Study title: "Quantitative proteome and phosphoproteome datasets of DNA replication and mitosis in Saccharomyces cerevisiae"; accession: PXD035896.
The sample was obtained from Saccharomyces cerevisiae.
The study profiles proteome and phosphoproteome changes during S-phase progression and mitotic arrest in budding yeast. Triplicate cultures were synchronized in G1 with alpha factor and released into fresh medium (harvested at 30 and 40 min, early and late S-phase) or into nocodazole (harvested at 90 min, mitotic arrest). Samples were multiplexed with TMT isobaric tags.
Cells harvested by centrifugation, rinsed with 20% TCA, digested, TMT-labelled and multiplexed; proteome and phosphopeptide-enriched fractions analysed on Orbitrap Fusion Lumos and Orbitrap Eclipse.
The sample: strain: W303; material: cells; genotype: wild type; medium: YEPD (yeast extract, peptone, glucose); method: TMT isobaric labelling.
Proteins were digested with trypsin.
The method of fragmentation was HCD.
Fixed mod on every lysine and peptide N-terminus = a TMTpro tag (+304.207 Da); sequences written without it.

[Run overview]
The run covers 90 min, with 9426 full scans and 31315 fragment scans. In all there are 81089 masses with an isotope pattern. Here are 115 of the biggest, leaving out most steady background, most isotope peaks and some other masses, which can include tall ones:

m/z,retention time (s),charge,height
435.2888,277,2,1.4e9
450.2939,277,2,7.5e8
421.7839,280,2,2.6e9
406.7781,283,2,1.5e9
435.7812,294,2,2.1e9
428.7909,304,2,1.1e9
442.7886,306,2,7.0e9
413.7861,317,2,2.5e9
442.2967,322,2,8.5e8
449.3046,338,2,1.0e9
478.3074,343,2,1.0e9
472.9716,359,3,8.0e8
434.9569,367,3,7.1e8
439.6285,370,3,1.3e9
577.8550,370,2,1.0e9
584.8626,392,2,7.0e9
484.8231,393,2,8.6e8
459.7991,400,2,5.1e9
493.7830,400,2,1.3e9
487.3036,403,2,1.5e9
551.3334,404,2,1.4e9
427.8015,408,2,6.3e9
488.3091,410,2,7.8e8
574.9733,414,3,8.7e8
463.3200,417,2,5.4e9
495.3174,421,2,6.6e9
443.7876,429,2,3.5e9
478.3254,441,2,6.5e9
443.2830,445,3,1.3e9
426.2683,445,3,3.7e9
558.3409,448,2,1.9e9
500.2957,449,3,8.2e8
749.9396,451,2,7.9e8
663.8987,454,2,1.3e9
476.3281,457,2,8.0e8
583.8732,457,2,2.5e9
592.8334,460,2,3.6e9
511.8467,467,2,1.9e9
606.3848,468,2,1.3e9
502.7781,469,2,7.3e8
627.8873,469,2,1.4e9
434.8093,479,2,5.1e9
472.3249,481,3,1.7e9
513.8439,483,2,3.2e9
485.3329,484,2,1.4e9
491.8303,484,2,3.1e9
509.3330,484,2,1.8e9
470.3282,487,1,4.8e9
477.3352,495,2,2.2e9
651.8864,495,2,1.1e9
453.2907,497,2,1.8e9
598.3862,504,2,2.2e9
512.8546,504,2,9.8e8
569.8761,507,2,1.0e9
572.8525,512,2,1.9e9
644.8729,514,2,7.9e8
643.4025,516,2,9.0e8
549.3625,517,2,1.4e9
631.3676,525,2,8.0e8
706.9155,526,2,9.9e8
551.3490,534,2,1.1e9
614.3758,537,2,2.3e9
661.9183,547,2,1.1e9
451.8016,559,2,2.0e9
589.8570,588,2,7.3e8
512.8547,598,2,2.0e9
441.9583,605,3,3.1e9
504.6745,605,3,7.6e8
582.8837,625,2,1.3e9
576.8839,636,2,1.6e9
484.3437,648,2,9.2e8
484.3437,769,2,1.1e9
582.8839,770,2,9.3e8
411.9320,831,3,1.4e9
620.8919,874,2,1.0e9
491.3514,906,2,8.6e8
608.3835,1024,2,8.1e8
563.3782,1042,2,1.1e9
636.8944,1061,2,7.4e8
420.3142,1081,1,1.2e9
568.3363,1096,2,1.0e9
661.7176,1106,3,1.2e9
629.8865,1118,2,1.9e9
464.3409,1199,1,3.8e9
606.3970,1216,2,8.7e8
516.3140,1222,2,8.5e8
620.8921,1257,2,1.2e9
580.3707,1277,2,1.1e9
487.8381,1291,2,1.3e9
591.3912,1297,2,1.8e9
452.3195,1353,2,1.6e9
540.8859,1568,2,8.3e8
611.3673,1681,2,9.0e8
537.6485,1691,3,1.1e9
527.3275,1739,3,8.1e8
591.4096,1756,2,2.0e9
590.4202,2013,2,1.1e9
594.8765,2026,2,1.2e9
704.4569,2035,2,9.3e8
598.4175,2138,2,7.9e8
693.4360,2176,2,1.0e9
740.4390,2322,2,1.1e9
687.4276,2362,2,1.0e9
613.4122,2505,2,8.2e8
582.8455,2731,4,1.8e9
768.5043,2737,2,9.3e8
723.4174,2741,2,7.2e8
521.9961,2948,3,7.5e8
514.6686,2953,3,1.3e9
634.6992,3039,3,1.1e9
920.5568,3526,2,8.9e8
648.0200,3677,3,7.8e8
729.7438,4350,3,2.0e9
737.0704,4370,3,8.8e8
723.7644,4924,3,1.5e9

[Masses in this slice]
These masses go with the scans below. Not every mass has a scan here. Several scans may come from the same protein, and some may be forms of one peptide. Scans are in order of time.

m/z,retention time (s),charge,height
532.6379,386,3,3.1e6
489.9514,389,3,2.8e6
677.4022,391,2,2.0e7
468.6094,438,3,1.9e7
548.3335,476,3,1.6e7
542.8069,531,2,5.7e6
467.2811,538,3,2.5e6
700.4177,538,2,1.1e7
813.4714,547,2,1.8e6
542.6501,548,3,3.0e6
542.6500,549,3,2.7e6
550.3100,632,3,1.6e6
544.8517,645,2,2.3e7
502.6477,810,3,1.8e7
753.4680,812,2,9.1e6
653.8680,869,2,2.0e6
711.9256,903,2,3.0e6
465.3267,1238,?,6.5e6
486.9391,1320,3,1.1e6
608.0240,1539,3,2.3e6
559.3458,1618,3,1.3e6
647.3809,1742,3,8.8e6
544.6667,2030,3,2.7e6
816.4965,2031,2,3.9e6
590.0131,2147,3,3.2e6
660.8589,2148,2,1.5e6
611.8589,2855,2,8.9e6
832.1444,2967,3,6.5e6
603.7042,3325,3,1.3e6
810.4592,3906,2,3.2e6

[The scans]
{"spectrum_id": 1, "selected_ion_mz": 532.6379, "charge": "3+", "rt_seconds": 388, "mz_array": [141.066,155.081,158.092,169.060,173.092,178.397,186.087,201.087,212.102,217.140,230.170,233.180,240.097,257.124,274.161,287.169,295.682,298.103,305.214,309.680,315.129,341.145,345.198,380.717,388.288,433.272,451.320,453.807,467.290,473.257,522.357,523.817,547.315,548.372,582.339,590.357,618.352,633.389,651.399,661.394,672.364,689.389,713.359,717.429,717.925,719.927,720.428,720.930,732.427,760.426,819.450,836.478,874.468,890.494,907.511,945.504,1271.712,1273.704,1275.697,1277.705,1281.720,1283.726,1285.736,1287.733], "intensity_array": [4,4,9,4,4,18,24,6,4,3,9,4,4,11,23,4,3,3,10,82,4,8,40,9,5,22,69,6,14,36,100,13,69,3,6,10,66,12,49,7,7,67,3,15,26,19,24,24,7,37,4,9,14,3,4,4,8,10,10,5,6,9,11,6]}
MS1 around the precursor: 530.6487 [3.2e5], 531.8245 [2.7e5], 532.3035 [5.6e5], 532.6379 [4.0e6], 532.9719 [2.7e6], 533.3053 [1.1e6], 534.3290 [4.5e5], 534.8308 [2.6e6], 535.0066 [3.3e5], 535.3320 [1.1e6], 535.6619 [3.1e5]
ID: QNAAANAEAK [firm, 99%]
Protein: Large ribosomal subunit protein uL22A (RPL17A, P05740) (or a close relative)
Fragment matches:
522.357,y2
451.320,y1
547.315,b2
689.389,b4
618.352,b3
651.399,y3
760.426,b5
186.087,NA internal
433.272,b1
874.468,b6
633.389,y3-18
257.124,NAA internal
590.357,a3
305.214,whole tag
836.478,y5
158.092,NA-28 internal
661.394,a4
672.364,b4-17
732.427,a5
201.087,AE internal
945.504,b7
819.450,y5-17
907.511,y6
315.129,NAE internal
173.092,AE-28 internal
890.494,y6-17

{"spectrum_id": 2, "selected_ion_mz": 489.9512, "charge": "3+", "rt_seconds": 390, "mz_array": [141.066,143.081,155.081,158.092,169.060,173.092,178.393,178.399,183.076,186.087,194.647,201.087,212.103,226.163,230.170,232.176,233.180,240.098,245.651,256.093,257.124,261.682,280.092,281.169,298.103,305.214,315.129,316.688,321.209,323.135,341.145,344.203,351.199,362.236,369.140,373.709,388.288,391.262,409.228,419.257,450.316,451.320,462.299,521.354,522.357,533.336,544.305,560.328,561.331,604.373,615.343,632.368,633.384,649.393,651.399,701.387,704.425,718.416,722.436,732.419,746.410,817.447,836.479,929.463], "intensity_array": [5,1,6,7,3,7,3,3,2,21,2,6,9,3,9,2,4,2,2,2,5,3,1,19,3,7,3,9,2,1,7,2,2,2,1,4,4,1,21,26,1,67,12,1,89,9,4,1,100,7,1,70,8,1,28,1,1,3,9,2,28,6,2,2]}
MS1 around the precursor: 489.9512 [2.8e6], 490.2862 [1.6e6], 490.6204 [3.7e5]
Compared with scan 1, the neutral mass is about 128.06 Da lighter. Shared peaks include scan 1's y1, y2, y3 and y5. Moved by the same mass: scan 1's b2 to 419.257 (b1 here), b4 to 561.331 (b3 here), b5 to 632.368 (b4 here), b6 to 746.410 (b5 here), b7 to 817.447 (b6 here).
ID: NAAANAEAK [firm, 99%]
Protein: Large ribosomal subunit protein uL22A (RPL17A, P05740) (or a close relative)
Fragment matches:
561.331,b3
522.357,y2
632.368,b4
451.320,y1
746.410,b5
651.399,y3
419.257,b1
186.087,AN internal
462.299,a2
722.436,y4
533.336,a3
633.384,y3-18
173.092,AE-28 internal
305.214,whole tag
604.373,a4
158.092,AN-28 internal
201.087,AE internal
817.447,b6
257.124,AAN internal
544.305,b3-17
315.129,NAE internal
226.163,y1^2
718.416,a5
261.682,y2^2
929.463,b7-17
836.479,y5
183.076,AE-18 internal
143.081,AA internal
704.425,y4-18
615.343,b4-17
391.262,a1

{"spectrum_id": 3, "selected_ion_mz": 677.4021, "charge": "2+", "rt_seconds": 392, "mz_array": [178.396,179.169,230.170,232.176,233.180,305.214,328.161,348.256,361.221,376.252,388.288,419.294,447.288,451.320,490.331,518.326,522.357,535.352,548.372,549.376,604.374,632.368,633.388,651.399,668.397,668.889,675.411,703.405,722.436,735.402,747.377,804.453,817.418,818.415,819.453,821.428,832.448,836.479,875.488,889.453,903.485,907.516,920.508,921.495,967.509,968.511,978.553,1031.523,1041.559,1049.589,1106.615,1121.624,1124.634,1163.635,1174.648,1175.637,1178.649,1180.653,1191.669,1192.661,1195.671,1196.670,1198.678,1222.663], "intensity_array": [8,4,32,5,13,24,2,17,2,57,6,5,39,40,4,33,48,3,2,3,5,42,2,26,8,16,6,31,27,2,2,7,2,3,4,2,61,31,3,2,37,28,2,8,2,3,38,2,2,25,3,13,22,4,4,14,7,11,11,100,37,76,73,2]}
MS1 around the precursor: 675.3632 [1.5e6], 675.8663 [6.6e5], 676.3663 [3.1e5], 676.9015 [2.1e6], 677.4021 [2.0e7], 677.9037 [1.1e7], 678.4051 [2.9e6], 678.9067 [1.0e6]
Relative to scan 2, the neutral mass is about 114.04 Da lighter. The peaks in common include that scan's y1, y2, y3, y4 and y5. Shifted by that mass: scan 2's b3 to 447.288 (b2 here), b4 to 518.326 (b3 here), b5 to 632.368 (b4 here), b6 to 703.405 (b5 here).
ID: AAANAEAK [firm, 99%]
Protein: Large ribosomal subunit protein uL22A (RPL17A, P05740) (or a close relative)
Fragment matches:
832.448,b6
376.252,b1
522.357,y2
632.368,b4
451.320,y1
447.288,b2
978.553,y7
903.485,b7
518.326,b3
703.405,b5
836.479,y5
907.516,y6
722.436,y4
651.399,y3
305.214,whole tag
348.256,a1
668.889,prec-17^2
668.397,prec-18^2
804.453,a6
675.411,a5
604.374,a4
419.294,a2
819.453,y5-17
490.331,a3
875.488,a7
633.388,y3-18
328.161,AANA internal

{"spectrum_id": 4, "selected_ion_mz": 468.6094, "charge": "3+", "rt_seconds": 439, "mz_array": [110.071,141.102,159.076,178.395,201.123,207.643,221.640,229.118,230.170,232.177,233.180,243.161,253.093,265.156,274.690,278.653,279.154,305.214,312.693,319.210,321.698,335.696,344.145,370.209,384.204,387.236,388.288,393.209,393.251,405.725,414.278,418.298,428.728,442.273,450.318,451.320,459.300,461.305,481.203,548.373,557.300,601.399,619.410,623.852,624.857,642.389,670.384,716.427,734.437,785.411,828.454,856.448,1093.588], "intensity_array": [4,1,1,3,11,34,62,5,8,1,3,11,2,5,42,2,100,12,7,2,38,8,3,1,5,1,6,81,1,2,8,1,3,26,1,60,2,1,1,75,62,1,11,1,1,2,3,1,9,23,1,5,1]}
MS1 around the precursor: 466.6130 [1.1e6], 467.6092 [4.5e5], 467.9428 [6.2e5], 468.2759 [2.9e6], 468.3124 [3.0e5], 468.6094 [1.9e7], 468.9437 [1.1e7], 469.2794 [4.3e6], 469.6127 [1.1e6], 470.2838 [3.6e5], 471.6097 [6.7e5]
ID: HDIDAPK [firm, 99%]
Protein: Asparagine synthetase [glutamine-hydrolyzing] 1 (ASN1, P49089) (or a close relative)
Fragment matches:
279.154,b2^2
393.209,b4^2
548.373,y2
557.300,b2
221.640,b1^2
451.320,y1
274.690,y2^2
442.273,b1
785.411,b4
305.214,whole tag
201.123,DI-28 internal
619.410,y3
734.437,y4
414.278,a1
335.696,b3^2
229.118,DI internal
856.448,b5
384.204,b4-18^2
110.071,imm(H)
344.145,DID internal
428.728,b5^2
670.384,b3
642.389,a3
716.427,y4-18
828.454,a5
601.399,y3-18

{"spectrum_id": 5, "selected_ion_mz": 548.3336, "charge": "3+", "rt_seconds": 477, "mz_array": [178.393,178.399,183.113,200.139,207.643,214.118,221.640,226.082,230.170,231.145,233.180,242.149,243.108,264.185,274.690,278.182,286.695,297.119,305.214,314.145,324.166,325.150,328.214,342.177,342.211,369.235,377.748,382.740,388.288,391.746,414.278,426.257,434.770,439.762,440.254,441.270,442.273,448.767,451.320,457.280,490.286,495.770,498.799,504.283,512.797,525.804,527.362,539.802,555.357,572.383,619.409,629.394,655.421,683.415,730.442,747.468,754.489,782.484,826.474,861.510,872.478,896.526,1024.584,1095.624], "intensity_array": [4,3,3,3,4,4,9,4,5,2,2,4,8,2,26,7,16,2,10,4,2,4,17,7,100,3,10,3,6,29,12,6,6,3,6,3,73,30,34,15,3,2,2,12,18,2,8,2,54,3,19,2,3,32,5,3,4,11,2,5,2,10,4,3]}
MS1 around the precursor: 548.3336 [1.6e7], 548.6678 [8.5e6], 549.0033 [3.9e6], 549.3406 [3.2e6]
ID: HIQVNQAPK [firm, 99%]
Protein: Large ribosomal subunit protein uL22A (RPL17A, P05740) (or a close relative)
Fragment matches:
342.211,b3^2
442.273,b1
555.357,b2
451.320,y1
683.415,b3
448.767,b5^2
391.746,b4^2
274.690,y2^2
619.409,y3
512.797,b6^2
504.283,b6-17^2
414.278,a1
782.484,b4
305.214,whole tag
896.526,b5
221.640,b1^2
243.108,NQ internal
527.362,a2
342.177,QVN internal
278.182,b2^2
440.254,b5-17^2
861.510,y5
730.442,y4-17
242.149,IQ internal
1024.584,b6
214.118,VN internal
754.489,a4
314.145,NQA internal
439.762,b5-18^2
655.421,a3
1095.624,b7
747.468,y4
382.740,b4-18^2
539.802,b7-17^2

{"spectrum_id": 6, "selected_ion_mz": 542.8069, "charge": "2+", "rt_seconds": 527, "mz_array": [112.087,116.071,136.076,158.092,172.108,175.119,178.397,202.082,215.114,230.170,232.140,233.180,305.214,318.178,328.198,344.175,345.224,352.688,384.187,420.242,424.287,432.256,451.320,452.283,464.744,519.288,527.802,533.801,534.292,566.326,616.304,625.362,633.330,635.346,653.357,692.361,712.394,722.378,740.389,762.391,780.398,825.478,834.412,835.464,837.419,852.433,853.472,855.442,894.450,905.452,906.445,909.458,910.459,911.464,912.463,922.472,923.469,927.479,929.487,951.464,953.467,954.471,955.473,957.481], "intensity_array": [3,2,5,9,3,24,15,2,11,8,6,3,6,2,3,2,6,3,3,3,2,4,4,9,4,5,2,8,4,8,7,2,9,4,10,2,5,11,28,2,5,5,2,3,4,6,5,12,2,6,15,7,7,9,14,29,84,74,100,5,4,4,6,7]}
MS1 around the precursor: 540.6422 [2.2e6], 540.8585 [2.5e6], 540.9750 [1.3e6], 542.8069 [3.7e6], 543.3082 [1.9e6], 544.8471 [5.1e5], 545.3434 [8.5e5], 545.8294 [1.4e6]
ID: FNSSIGR [firm, 99%]
Protein: Large ribosomal subunit protein uL22A (RPL17A, P05740) (or a close relative)
Fragment matches:
740.389,b4
175.119,y1
215.114,y2-17
722.378,b4-18
653.357,b3
158.092,y1-17
452.283,b1
633.330,y6
533.801,prec-18^2
566.326,b2
616.304,y6-17
232.140,y2
345.224,y3
305.214,whole tag
853.472,b5
519.288,y5
712.394,a4
825.478,a5
432.256,y4
635.346,b3-18
534.292,prec-17^2
328.198,y3-17
835.464,b5-18
112.087,imm(R-17)
424.287,a1
625.362,a3

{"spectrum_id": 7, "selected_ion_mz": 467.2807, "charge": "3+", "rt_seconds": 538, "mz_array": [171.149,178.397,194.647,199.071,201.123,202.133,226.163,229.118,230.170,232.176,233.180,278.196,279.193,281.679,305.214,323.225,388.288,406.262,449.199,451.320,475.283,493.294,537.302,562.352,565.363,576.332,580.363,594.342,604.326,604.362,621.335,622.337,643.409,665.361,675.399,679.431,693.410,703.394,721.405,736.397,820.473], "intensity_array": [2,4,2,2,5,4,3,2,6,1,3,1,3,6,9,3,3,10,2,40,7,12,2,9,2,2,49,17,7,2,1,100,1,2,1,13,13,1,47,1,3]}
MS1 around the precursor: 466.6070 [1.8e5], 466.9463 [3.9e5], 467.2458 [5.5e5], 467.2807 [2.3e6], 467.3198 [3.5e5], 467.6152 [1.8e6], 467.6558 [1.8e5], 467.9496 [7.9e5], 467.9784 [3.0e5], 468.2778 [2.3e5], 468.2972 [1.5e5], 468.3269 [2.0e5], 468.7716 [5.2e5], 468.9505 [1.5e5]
ID: TSEVVEK [firm, 99%]
Protein: Nucleolar protein 4 (NOP4, P37838)
Fragment matches:
622.337,b3
580.363,y2
721.405,b4
451.320,y1
594.342,a3
679.431,y3
693.410,a4
493.294,b2
406.262,b1
562.352,y2-18
305.214,whole tag
475.283,b2-18
604.326,b3-18
281.679,y2-18^2
201.123,EV-28 internal
820.473,b5
226.163,y1^2
229.118,EV internal
703.394,b4-18

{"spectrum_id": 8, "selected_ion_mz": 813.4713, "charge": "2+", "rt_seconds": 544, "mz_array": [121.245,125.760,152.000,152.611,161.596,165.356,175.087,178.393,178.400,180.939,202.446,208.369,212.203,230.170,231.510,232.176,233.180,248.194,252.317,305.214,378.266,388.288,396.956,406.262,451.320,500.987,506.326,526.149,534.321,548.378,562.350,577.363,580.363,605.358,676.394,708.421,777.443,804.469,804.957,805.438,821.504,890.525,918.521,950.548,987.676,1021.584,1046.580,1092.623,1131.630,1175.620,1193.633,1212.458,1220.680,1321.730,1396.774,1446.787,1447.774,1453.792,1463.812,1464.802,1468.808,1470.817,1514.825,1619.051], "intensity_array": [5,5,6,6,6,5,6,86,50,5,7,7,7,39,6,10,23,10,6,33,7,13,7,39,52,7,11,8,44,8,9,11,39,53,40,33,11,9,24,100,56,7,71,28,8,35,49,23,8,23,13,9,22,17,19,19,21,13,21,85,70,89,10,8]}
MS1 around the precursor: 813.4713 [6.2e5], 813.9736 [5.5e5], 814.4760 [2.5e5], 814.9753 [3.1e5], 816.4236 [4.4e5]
ID: TQAAELQEK [firm, 99%]
Protein: Transcription regulatory protein SNF6 (SNF6, P18888)
Fragment matches:
805.438,b5
918.521,b6
821.504,y4
605.358,b3
451.320,y1
1046.580,b7
534.321,b2
676.394,b4
580.363,y2
406.262,b1
1021.584,y6
305.214,whole tag
708.421,y3
950.548,y5
804.957,prec-17^2
1175.620,b8
1092.623,y7
1220.680,y8
577.363,a3
777.443,a5
506.326,a2
804.469,prec-18^2
562.350,y2-18
890.525,a6
378.266,a1

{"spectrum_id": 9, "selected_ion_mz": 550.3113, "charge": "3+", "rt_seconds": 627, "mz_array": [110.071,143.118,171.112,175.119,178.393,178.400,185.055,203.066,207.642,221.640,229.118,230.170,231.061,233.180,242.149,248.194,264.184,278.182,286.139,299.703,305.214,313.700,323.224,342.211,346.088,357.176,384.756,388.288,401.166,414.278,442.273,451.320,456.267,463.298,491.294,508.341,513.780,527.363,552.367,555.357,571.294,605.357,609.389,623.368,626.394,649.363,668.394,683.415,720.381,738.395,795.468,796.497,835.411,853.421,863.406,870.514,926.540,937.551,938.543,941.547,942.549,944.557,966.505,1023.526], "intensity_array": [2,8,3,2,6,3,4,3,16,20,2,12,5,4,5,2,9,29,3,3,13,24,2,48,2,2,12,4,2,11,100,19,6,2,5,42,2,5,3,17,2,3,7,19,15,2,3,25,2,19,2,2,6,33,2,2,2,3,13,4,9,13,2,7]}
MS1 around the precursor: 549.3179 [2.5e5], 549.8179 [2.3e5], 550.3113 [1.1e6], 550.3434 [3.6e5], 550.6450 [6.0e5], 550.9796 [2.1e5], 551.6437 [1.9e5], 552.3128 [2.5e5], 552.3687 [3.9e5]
ID: HLAGIDDDGK [firm, 99%]
Protein: Asparagine synthetase [glutamine-hydrolyzing] 1 (ASN1, P49089)
Fragment matches:
442.273,b1
342.211,b4^2
508.341,y2
853.421,y5
278.182,b2^2
683.415,b4
313.700,b3^2
221.640,b1^2
623.368,y3
451.320,y1
738.395,y4
555.357,b2
626.394,b3
305.214,whole tag
414.278,a1
143.118,GI-28 internal
1023.526,y7
456.267,b6^2
835.411,y5-18
231.061,DD internal
242.149,LAG internal
527.363,a2
203.066,DD-28 internal
171.112,GI internal
286.139,GID internal
605.357,y3-18
357.176,AGID internal
346.088,DDD internal
571.294,b8^2
966.505,y6
110.071,imm(H)
513.780,b7^2
720.381,y4-18
229.118,ID internal
796.497,b5
401.166,GIDD internal

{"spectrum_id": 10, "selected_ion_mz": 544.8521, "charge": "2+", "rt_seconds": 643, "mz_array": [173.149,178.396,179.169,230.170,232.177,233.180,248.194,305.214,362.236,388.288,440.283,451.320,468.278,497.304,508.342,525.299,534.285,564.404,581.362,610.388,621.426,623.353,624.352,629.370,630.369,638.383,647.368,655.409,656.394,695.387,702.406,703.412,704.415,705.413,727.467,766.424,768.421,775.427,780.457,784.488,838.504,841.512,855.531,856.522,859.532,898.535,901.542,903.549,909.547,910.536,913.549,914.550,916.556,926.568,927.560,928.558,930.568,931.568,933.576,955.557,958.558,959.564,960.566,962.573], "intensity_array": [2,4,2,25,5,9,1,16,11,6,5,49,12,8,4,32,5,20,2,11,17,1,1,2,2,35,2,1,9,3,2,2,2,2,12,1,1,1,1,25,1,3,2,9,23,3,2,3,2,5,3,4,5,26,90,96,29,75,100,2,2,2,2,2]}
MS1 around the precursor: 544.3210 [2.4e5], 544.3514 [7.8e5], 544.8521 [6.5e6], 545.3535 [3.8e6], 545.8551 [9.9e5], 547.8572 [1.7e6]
ID: not identified

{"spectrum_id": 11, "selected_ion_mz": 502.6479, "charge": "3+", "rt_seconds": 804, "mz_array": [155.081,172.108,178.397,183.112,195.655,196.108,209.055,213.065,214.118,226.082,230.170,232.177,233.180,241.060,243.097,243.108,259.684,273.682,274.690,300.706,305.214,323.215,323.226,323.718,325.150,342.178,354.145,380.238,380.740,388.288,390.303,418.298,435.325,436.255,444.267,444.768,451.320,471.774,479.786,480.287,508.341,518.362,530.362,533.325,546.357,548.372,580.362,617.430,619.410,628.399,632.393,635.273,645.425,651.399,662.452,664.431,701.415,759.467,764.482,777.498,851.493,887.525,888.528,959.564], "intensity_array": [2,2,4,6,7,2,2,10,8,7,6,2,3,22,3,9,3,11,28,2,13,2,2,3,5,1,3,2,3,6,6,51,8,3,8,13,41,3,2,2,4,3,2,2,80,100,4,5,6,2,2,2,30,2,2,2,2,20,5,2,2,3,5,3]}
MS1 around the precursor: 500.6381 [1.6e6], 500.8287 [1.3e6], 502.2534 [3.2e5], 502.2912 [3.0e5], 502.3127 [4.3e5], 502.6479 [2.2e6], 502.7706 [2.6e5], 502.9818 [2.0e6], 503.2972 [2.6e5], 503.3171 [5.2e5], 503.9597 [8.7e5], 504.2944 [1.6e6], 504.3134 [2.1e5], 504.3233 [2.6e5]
Relative to scan 5, the neutral mass is about 137.06 Da lighter. The peaks in common include scan 5's y1, y2^2 and y3. Shifted by that mass: scan 5's b2 to 418.298 (b1 here), b3 to 546.357 (b2 here), b4 to 645.425 (b3 here), b5 to 759.467 (b4 here), b6 to 887.525 (b5 here).
ID: IQVNQAPK [firm, 99%]
Protein: Large ribosomal subunit protein uL22A (RPL17A, P05740) (or a close relative)
Fragment matches:
548.372,y2
546.357,b2
418.298,b1
451.320,y1
645.425,b3
274.690,y2^2
759.467,b4
305.214,whole tag
243.108,NQ internal
214.118,VN internal
390.303,a1
619.410,y3
617.430,a3
887.525,b5
518.362,a2
628.399,b3-17
530.362,y2-18
342.178,QVN internal

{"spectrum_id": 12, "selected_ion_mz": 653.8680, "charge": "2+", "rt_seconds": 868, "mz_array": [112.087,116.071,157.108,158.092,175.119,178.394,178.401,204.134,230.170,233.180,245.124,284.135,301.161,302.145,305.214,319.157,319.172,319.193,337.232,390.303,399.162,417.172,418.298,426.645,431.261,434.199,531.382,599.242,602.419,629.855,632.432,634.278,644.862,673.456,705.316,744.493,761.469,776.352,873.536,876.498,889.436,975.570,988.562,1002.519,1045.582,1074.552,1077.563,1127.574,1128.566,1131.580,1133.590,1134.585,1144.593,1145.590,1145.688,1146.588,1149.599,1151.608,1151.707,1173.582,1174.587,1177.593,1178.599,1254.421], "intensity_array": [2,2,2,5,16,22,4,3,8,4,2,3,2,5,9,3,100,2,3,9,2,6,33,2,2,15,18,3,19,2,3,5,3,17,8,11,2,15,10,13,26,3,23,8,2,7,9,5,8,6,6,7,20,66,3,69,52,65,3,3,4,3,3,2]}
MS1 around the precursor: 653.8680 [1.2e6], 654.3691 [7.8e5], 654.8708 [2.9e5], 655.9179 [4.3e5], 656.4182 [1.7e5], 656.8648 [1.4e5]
ID: LIAAAEDGSR [firm, 99%]
Protein: Transcription regulatory protein SNF6 (SNF6, P18888)
Fragment matches:
319.172,y3
418.298,b1
889.436,y9
988.562,b7
602.419,b3
531.382,b2
673.456,b4
175.119,y1
776.352,y8
434.199,y4
744.493,b5
873.536,b6
305.214,whole tag
390.303,a1
705.316,y7
417.172,y4-17
302.145,y3-17
634.278,y6
158.092,y1-17
644.862,prec-18^2
1045.582,b8
301.161,y3-18
245.124,y2-17
157.108,y1-18
112.087,imm(R-17)

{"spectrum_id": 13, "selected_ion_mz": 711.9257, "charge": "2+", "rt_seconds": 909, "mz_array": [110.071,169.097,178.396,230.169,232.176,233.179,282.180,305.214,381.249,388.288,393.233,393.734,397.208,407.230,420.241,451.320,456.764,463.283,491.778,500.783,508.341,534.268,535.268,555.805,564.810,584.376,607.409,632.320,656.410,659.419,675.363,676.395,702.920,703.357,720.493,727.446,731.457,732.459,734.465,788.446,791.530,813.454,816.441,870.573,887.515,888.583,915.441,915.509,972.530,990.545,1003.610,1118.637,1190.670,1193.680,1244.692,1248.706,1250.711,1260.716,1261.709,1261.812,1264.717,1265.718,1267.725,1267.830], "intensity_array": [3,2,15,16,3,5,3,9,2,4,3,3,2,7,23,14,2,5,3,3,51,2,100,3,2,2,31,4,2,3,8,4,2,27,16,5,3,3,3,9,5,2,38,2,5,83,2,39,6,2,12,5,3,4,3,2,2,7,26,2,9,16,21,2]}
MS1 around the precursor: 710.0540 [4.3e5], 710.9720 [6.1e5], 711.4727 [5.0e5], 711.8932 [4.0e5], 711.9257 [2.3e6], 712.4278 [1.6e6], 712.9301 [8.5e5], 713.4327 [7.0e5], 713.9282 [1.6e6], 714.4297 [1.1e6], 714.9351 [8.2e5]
ID: DDPALVGK [firm, 99%]
Protein: Transcription regulatory protein SNF6 (SNF6, P18888)
Fragment matches:
535.268,b2
888.583,y6
508.341,y2
915.509,b6
816.441,b5
607.409,y3
703.357,b4
420.241,b1
720.493,y4
451.320,y1
1003.610,y7
305.214,whole tag
788.446,a5
675.363,a4
972.530,b7
791.530,y5
887.515,a6
632.320,b3
282.180,PAL internal
702.920,prec-18^2
169.097,PA internal
381.249,PALV internal
397.208,DPAL internal

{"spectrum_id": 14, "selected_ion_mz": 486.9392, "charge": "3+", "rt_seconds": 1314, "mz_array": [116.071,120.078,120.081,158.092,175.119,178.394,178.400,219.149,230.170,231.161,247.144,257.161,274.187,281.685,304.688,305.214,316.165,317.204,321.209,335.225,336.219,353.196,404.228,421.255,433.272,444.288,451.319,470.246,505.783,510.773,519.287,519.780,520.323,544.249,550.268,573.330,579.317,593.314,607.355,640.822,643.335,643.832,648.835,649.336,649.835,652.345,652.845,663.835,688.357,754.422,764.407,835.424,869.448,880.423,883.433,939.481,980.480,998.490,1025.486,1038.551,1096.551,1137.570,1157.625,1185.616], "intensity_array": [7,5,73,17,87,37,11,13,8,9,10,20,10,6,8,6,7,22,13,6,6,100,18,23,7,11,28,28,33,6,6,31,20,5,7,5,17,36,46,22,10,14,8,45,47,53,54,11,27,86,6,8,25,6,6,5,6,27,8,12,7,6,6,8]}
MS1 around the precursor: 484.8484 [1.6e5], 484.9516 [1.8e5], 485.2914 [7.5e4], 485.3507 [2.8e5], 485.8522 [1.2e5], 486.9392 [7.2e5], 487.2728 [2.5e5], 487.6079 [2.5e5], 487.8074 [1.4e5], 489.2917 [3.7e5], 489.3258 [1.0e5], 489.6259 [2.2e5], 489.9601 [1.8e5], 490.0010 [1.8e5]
ID: REDFSVFVR [firm, 99%]
Protein: Nucleolar protein 4 (NOP4, P37838)
Fragment matches:
353.196,b3^2
175.119,y1
754.422,y6
120.081,imm(F)
607.355,y5
593.314,b7^2
519.780,b6^2
470.246,b5^2
998.490,y8
688.357,b3-17
869.448,y7
421.255,y3
520.323,y4
257.161,y2-17
404.228,y3-17
158.092,y1-17
219.149,VF-28 internal
1038.551,b6
274.187,y2
247.144,VF internal
231.161,b1^2
835.424,b4-17
1185.616,b7
980.480,y8-18
1157.625,a7
305.214,whole tag
510.773,b6-18^2
939.481,b5
573.330,b2-17

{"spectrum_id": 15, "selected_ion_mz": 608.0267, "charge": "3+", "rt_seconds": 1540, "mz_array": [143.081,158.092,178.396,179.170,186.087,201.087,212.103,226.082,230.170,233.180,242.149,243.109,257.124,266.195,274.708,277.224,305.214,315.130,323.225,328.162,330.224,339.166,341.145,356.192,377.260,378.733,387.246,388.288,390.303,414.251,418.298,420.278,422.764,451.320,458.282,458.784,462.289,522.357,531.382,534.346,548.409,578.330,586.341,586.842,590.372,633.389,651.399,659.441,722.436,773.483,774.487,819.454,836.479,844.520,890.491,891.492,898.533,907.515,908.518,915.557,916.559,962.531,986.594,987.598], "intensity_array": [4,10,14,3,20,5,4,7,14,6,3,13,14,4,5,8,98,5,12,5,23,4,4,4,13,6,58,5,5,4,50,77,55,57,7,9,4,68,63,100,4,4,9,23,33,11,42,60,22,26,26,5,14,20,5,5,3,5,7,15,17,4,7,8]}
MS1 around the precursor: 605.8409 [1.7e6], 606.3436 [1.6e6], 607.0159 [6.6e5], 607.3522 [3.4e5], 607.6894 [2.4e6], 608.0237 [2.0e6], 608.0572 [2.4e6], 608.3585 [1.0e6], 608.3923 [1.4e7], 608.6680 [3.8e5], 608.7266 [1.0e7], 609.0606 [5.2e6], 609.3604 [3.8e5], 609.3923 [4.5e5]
Against scan 1, this peptide measures about 226.17 Da heavier. Shared peaks include scan 1's y1, y2, y3, y5 and y6. Moved by the same mass: that scan's b1 to 659.441 (b3 here), b2 to 773.483 (b4 here), b3 to 844.520 (b5 here), b4 to 915.557 (b6 here), b5 to 986.594 (b7 here).
ID: LLQNAAANAEAK [firm, 99%]
Protein: Large ribosomal subunit protein uL22A (RPL17A, P05740) (or a close relative)
Fragment matches:
305.214,whole tag
522.357,y2
531.382,b2
659.441,b3
451.320,y1
418.298,b1
651.399,y3
774.487,b4 isotope
773.483,b4
722.436,y4
844.520,b5
916.559,b6 isotope
915.557,b6
257.124,NAA internal
836.479,y5
633.389,y3-18
987.598,b7 isotope
986.594,b7
390.303,a1
315.130,NAE internal
891.492,y6-17 isotope
819.454,y5-17
890.491,y6-17
907.515,y6
328.162,NAAA internal
356.192,LQN internal
898.533,b6-17

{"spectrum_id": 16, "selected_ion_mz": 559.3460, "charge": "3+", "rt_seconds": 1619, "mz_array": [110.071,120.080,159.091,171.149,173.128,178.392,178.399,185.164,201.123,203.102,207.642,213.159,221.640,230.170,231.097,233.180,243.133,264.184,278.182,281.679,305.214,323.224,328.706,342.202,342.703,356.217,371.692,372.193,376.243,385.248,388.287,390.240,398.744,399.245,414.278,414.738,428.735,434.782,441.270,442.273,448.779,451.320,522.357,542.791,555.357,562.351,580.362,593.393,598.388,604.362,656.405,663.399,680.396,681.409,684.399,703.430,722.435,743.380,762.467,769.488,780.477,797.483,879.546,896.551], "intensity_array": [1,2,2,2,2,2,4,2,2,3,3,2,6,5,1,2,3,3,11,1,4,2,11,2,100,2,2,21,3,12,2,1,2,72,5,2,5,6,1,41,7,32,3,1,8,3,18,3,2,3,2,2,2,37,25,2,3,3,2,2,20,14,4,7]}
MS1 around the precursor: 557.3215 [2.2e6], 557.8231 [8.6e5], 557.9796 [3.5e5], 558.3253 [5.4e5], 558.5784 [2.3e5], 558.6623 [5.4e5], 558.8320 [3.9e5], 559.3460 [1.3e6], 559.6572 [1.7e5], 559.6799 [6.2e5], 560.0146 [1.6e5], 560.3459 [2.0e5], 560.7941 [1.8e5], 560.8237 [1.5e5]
ID: HIELVVTEK [firm, 99%]
Protein: Large ribosomal subunit protein uL22A (RPL17A, P05740) (or a close relative)
Fragment matches:
342.703,b3^2
399.245,b4^2
442.273,b1
681.409,y3
451.320,y1
684.399,b3
780.477,y4
580.362,y2
797.483,b4
278.182,b2^2
555.357,b2
896.551,b5
448.779,b5^2
221.640,b1^2
414.278,a1
305.214,whole tag
879.546,y5
562.351,y2-18
203.102,TE-28 internal
243.133,IE internal
769.488,a4
185.164,LV-28 internal
201.123,VT internal
762.467,y4-18
213.159,LV internal
173.128,VT-28 internal
663.399,y3-18
656.405,a3
342.202,ELV internal
356.217,IEL internal
231.097,TE internal
441.270,ELVV internal
390.240,b4-18^2
110.071,imm(H)
281.679,y2-18^2

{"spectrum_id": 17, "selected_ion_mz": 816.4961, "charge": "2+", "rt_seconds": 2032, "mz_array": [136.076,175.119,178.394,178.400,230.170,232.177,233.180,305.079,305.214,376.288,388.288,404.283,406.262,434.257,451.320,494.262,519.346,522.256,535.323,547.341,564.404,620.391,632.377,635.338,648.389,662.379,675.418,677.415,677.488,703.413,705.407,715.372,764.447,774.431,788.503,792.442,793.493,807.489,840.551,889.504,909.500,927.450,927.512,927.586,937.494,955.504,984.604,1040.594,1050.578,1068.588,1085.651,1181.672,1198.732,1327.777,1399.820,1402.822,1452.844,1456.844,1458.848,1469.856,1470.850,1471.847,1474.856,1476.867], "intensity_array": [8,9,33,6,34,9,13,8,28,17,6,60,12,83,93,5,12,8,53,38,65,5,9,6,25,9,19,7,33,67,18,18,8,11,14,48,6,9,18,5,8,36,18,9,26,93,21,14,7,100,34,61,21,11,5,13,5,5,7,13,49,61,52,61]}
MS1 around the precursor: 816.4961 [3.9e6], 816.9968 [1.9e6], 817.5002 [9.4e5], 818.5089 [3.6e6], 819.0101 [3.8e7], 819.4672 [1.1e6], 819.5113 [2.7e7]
ID: EITGSYIIK [firm, 99%]
Protein: Lysine--tRNA ligase, cytoplasmic (KRS1, P15180)
Fragment matches:
1068.588,b7
955.504,b6
451.320,y1
434.257,b1
564.404,y2
1181.672,b8
792.442,b5
547.341,b2
1085.651,y7
677.488,y3
305.214,whole tag
937.494,b6-18
648.389,b3
1198.732,y8
984.604,y6
840.551,y4
927.512,a6
705.407,b4
1040.594,a7
406.262,a1
519.346,a2
774.431,b5-18
927.586,y5
807.489,prec-18^2
136.076,imm(Y)
764.447,a5
1050.578,b7-18
677.415,a4
620.391,a3

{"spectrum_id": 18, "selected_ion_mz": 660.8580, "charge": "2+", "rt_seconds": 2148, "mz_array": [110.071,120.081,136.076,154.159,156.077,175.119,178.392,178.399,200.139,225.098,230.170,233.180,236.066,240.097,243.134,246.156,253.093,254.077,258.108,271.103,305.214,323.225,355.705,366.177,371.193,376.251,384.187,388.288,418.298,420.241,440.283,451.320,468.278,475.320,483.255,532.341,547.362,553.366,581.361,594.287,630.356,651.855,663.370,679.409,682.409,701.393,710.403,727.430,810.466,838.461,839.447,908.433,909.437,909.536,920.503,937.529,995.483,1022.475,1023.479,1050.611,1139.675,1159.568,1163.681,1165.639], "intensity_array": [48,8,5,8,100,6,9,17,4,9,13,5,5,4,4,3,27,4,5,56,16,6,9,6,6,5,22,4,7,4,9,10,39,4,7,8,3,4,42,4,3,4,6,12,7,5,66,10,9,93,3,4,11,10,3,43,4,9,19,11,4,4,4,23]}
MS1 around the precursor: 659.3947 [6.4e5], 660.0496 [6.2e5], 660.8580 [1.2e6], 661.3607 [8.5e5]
ID: YLEQVLDH [firm, 99%]
Protein: Large ribosomal subunit protein uL22A (RPL17A, P05740)
Fragment matches:
156.077,y1
838.461,b4
710.403,b3
271.103,y2
110.071,imm(H)
937.529,b5
581.361,b2
468.278,b1
253.093,y2-18
1165.639,b7
384.187,y3
305.214,whole tag
1050.611,b6
909.536,a5
810.466,a4
440.283,a1
483.255,y4
682.409,a3
366.177,y3-18
371.193,LEQ internal
258.108,EQ internal
136.076,imm(Y)
243.134,LE internal
553.366,a2
240.097,EQ-18 internal
651.855,prec-18^2
594.287,y5-17
920.503,b5-17

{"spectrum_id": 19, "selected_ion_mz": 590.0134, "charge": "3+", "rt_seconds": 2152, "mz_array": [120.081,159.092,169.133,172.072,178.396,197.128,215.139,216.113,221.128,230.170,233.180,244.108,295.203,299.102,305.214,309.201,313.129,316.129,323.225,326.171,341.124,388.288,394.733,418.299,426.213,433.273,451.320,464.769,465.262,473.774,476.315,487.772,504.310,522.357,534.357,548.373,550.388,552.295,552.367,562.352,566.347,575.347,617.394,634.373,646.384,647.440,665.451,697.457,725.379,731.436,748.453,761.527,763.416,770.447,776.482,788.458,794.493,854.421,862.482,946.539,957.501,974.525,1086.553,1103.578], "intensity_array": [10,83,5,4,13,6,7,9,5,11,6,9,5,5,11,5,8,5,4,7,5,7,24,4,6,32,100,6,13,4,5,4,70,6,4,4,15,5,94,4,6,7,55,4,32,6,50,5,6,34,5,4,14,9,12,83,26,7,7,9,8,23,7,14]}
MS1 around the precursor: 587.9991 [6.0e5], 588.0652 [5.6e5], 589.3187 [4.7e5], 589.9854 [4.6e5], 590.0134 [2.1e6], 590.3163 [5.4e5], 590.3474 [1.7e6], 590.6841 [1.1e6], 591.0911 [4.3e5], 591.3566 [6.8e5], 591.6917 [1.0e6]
ID: QAINGWELTK [firm, 99%]
Protein: Large ribosomal subunit protein uL22A (RPL17A, P05740) (or a close relative)
Fragment matches:
451.320,y1
552.367,y2
159.092,imm(W)
788.458,b5
504.310,b2
617.394,b3
665.451,y3
731.436,b4
433.273,b1
794.493,y4
1103.578,b7
776.482,y4-18
305.214,whole tag
216.113,GW-28 internal
244.108,GW internal
770.447,b5-18
215.139,LT internal
1086.553,b7-17
647.440,y3-18
197.128,LT-18 internal
476.315,a2
316.129,WE internal
172.072,NG internal
534.357,y2-18

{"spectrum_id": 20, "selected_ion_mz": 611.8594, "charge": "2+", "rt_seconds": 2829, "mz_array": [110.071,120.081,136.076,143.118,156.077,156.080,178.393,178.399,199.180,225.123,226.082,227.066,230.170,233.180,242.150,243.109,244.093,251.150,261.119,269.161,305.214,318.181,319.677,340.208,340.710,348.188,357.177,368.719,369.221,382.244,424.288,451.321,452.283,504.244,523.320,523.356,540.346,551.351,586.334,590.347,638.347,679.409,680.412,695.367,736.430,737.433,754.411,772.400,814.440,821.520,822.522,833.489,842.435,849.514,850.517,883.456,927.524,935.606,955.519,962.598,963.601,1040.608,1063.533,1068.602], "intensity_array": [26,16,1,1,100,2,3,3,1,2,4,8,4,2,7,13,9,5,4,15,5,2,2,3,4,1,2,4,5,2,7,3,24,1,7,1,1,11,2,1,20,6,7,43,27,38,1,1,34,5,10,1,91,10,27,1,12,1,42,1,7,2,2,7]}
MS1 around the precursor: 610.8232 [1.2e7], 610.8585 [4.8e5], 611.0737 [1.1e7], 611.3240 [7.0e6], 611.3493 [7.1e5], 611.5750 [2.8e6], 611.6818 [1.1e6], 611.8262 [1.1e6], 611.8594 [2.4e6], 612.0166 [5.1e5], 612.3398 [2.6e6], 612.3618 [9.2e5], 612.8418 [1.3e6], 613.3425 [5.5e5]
ID: FVQGLLQN [firm, 99%]
Protein: Large ribosomal subunit protein uL22A (RPL17A, P05740) (or a close relative)
Fragment matches:
736.430,b4
452.283,b1
120.081,imm(F)
243.109,y2-18
551.351,b2
849.514,b5
244.093,y2-17
424.288,a1
679.409,b3
821.520,a5
305.214,whole tag
261.119,y2
357.177,y3-17
523.356,a2
962.598,b6
754.411,y7-17

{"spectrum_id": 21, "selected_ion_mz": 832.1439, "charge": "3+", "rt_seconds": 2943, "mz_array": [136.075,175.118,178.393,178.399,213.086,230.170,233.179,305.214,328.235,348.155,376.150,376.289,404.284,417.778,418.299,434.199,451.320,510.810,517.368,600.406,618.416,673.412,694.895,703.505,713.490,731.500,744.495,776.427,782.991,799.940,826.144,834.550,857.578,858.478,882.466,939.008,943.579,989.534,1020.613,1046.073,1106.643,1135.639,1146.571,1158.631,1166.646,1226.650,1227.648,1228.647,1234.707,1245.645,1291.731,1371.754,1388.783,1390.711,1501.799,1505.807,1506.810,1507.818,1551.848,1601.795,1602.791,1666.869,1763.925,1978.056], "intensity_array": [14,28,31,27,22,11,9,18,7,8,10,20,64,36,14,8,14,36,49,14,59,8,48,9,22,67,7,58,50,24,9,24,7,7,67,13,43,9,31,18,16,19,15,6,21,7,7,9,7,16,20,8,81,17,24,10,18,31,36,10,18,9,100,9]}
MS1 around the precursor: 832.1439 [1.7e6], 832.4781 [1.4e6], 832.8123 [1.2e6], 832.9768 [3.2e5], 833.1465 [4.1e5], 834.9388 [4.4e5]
ID: not identified

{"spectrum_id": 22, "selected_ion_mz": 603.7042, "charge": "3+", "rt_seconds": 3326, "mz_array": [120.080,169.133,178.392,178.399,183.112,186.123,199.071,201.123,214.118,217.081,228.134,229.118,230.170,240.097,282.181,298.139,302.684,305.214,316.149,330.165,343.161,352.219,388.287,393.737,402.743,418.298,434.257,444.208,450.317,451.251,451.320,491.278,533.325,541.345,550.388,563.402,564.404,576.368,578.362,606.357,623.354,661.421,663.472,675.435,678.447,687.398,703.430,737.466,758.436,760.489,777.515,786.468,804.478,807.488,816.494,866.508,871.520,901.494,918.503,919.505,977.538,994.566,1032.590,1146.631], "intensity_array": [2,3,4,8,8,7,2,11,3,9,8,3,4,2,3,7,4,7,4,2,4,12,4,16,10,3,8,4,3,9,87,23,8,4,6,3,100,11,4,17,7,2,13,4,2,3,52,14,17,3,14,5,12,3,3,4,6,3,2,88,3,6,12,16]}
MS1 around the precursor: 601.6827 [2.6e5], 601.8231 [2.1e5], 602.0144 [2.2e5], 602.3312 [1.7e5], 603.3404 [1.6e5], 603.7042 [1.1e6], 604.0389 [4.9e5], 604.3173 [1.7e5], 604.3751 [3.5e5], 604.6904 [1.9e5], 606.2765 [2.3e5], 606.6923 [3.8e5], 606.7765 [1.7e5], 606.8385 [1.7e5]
ID: EGIVTDLNVLK [firm, 99%]
Protein: Inner membrane assembly complex subunit 22 (INA22, P40576)
Fragment matches:
564.404,y2
919.505,b6
451.320,y1
703.430,b4
491.278,b2
1146.631,b8
777.515,y4
663.472,y3
1032.590,b7
804.478,b5
576.368,a3
201.123,VT internal
217.081,TD internal
183.112,VT-18 internal
434.257,b1
228.134,LN internal
305.214,whole tag
298.139,VTD-18 internal
186.123,NV-28 internal
786.468,b5-18
444.208,TDLN internal
343.161,DLN internal
675.435,a4
316.149,VTD internal
229.118,DL internal
214.118,NV internal
760.489,y4-17
901.494,b6-18
330.165,TDL internal
199.071,TD-18 internal

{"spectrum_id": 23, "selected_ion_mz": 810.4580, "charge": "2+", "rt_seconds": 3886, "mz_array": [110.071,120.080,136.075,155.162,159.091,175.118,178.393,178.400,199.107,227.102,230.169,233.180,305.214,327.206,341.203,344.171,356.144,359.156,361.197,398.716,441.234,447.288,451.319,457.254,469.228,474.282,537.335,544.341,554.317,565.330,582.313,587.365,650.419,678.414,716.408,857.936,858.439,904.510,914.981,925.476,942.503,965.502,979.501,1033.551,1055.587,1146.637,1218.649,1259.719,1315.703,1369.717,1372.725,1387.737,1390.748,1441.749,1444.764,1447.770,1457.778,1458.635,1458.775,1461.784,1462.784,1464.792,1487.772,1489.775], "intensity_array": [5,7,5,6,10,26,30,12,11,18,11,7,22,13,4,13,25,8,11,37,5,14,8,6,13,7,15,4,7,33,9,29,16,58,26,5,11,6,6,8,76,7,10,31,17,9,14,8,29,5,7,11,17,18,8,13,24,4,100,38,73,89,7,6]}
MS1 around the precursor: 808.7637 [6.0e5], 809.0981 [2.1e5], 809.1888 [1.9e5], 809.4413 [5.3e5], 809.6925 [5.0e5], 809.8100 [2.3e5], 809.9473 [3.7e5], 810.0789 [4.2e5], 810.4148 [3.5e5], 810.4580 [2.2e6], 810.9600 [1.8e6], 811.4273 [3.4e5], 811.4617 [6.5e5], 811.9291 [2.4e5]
ID: PYLPEEILWR [firm, 99%]
Protein: Asparagine synthetase [glutamine-hydrolyzing] 1 (ASN1, P49089) (or a close relative)
Fragment matches:
942.503,y7
678.414,b3
565.330,b2
1033.551,b6
587.365,y4
716.408,y5
175.118,y1
356.144,PEE internal
305.214,whole tag
1055.587,y8
650.419,a3
537.335,a2
1218.649,y9
469.228,LPEE internal
344.171,y2-17
361.197,y2
159.091,imm(W)
582.313,PEEIL internal
1146.637,b7
925.476,y7-17
1259.719,b8
474.282,y3
457.254,y3-17
904.510,b5
136.075,imm(Y)

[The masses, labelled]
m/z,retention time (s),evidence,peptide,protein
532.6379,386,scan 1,QNAAANAEAK,RPL17A (or a close relative)
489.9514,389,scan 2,NAAANAEAK,RPL17A (or a close relative)
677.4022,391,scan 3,AAANAEAK,RPL17A (or a close relative)
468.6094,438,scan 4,HDIDAPK,ASN1 (or a close relative)
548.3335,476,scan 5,HIQVNQAPK,RPL17A (or a close relative)
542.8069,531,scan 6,FNSSIGR,RPL17A (or a close relative)
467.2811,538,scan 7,TSEVVEK,NOP4
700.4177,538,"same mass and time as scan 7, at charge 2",TSEVVEK,NOP4
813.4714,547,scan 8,TQAAELQEK,SNF6
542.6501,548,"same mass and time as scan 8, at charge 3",TQAAELQEK,SNF6
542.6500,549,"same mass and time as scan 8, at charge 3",TQAAELQEK,SNF6
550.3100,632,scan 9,HLAGIDDDGK,ASN1
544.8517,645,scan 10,unknown,-
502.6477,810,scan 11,IQVNQAPK,RPL17A (or a close relative)
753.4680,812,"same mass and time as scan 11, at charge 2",IQVNQAPK,RPL17A (or a close relative)
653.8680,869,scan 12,LIAAAEDGSR,SNF6
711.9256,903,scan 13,DDPALVGK,SNF6
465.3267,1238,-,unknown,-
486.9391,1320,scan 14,REDFSVFVR,NOP4
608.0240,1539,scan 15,LLQNAAANAEAK,RPL17A (or a close relative)
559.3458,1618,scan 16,HIELVVTEK,RPL17A (or a close relative)
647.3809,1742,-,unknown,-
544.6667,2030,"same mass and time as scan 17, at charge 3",EITGSYIIK,KRS1
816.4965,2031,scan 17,EITGSYIIK,KRS1
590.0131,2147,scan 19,QAINGWELTK,RPL17A (or a close relative)
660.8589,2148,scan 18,YLEQVLDH,RPL17A
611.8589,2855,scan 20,FVQGLLQN,RPL17A (or a close relative)
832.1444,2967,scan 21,unknown,-
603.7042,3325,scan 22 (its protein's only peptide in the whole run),EGIVTDLNVLK,INA22 (rests on one peptide)
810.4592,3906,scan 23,PYLPEEILWR,ASN1 (or a close relative)

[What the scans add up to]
- Scans 1, 2, 3, 5, 6, 11, 15, 16, 18, 19 and 20: 11 peptides of Large ribosomal subunit protein uL22A (RPL17A, P05740). These scans cover residues 34-43, 47-54, 63-69, 90-105, 116-124 and 145-153 of its 184 residues. 10 of the peptides could also come from a close relative.
- Scans 4, 9 and 23: 3 peptides of Asparagine synthetase [glutamine-hydrolyzing] 1 (ASN1, P49089). These scans cover residues 108-114, 269-278 and 468-477 of its 572 residues. 2 of the peptides could also come from a close relative.
- Scans 7 and 14: 2 peptides of Nucleolar protein 4 (NOP4, P37838). These scans cover residues 110-116 and 287-295 of its 685 residues.
- Scans 8, 12 and 13: 3 peptides of Transcription regulatory protein SNF6 (SNF6, P18888). These scans cover residues 154-162, 172-181 and 209-216 of its 332 residues.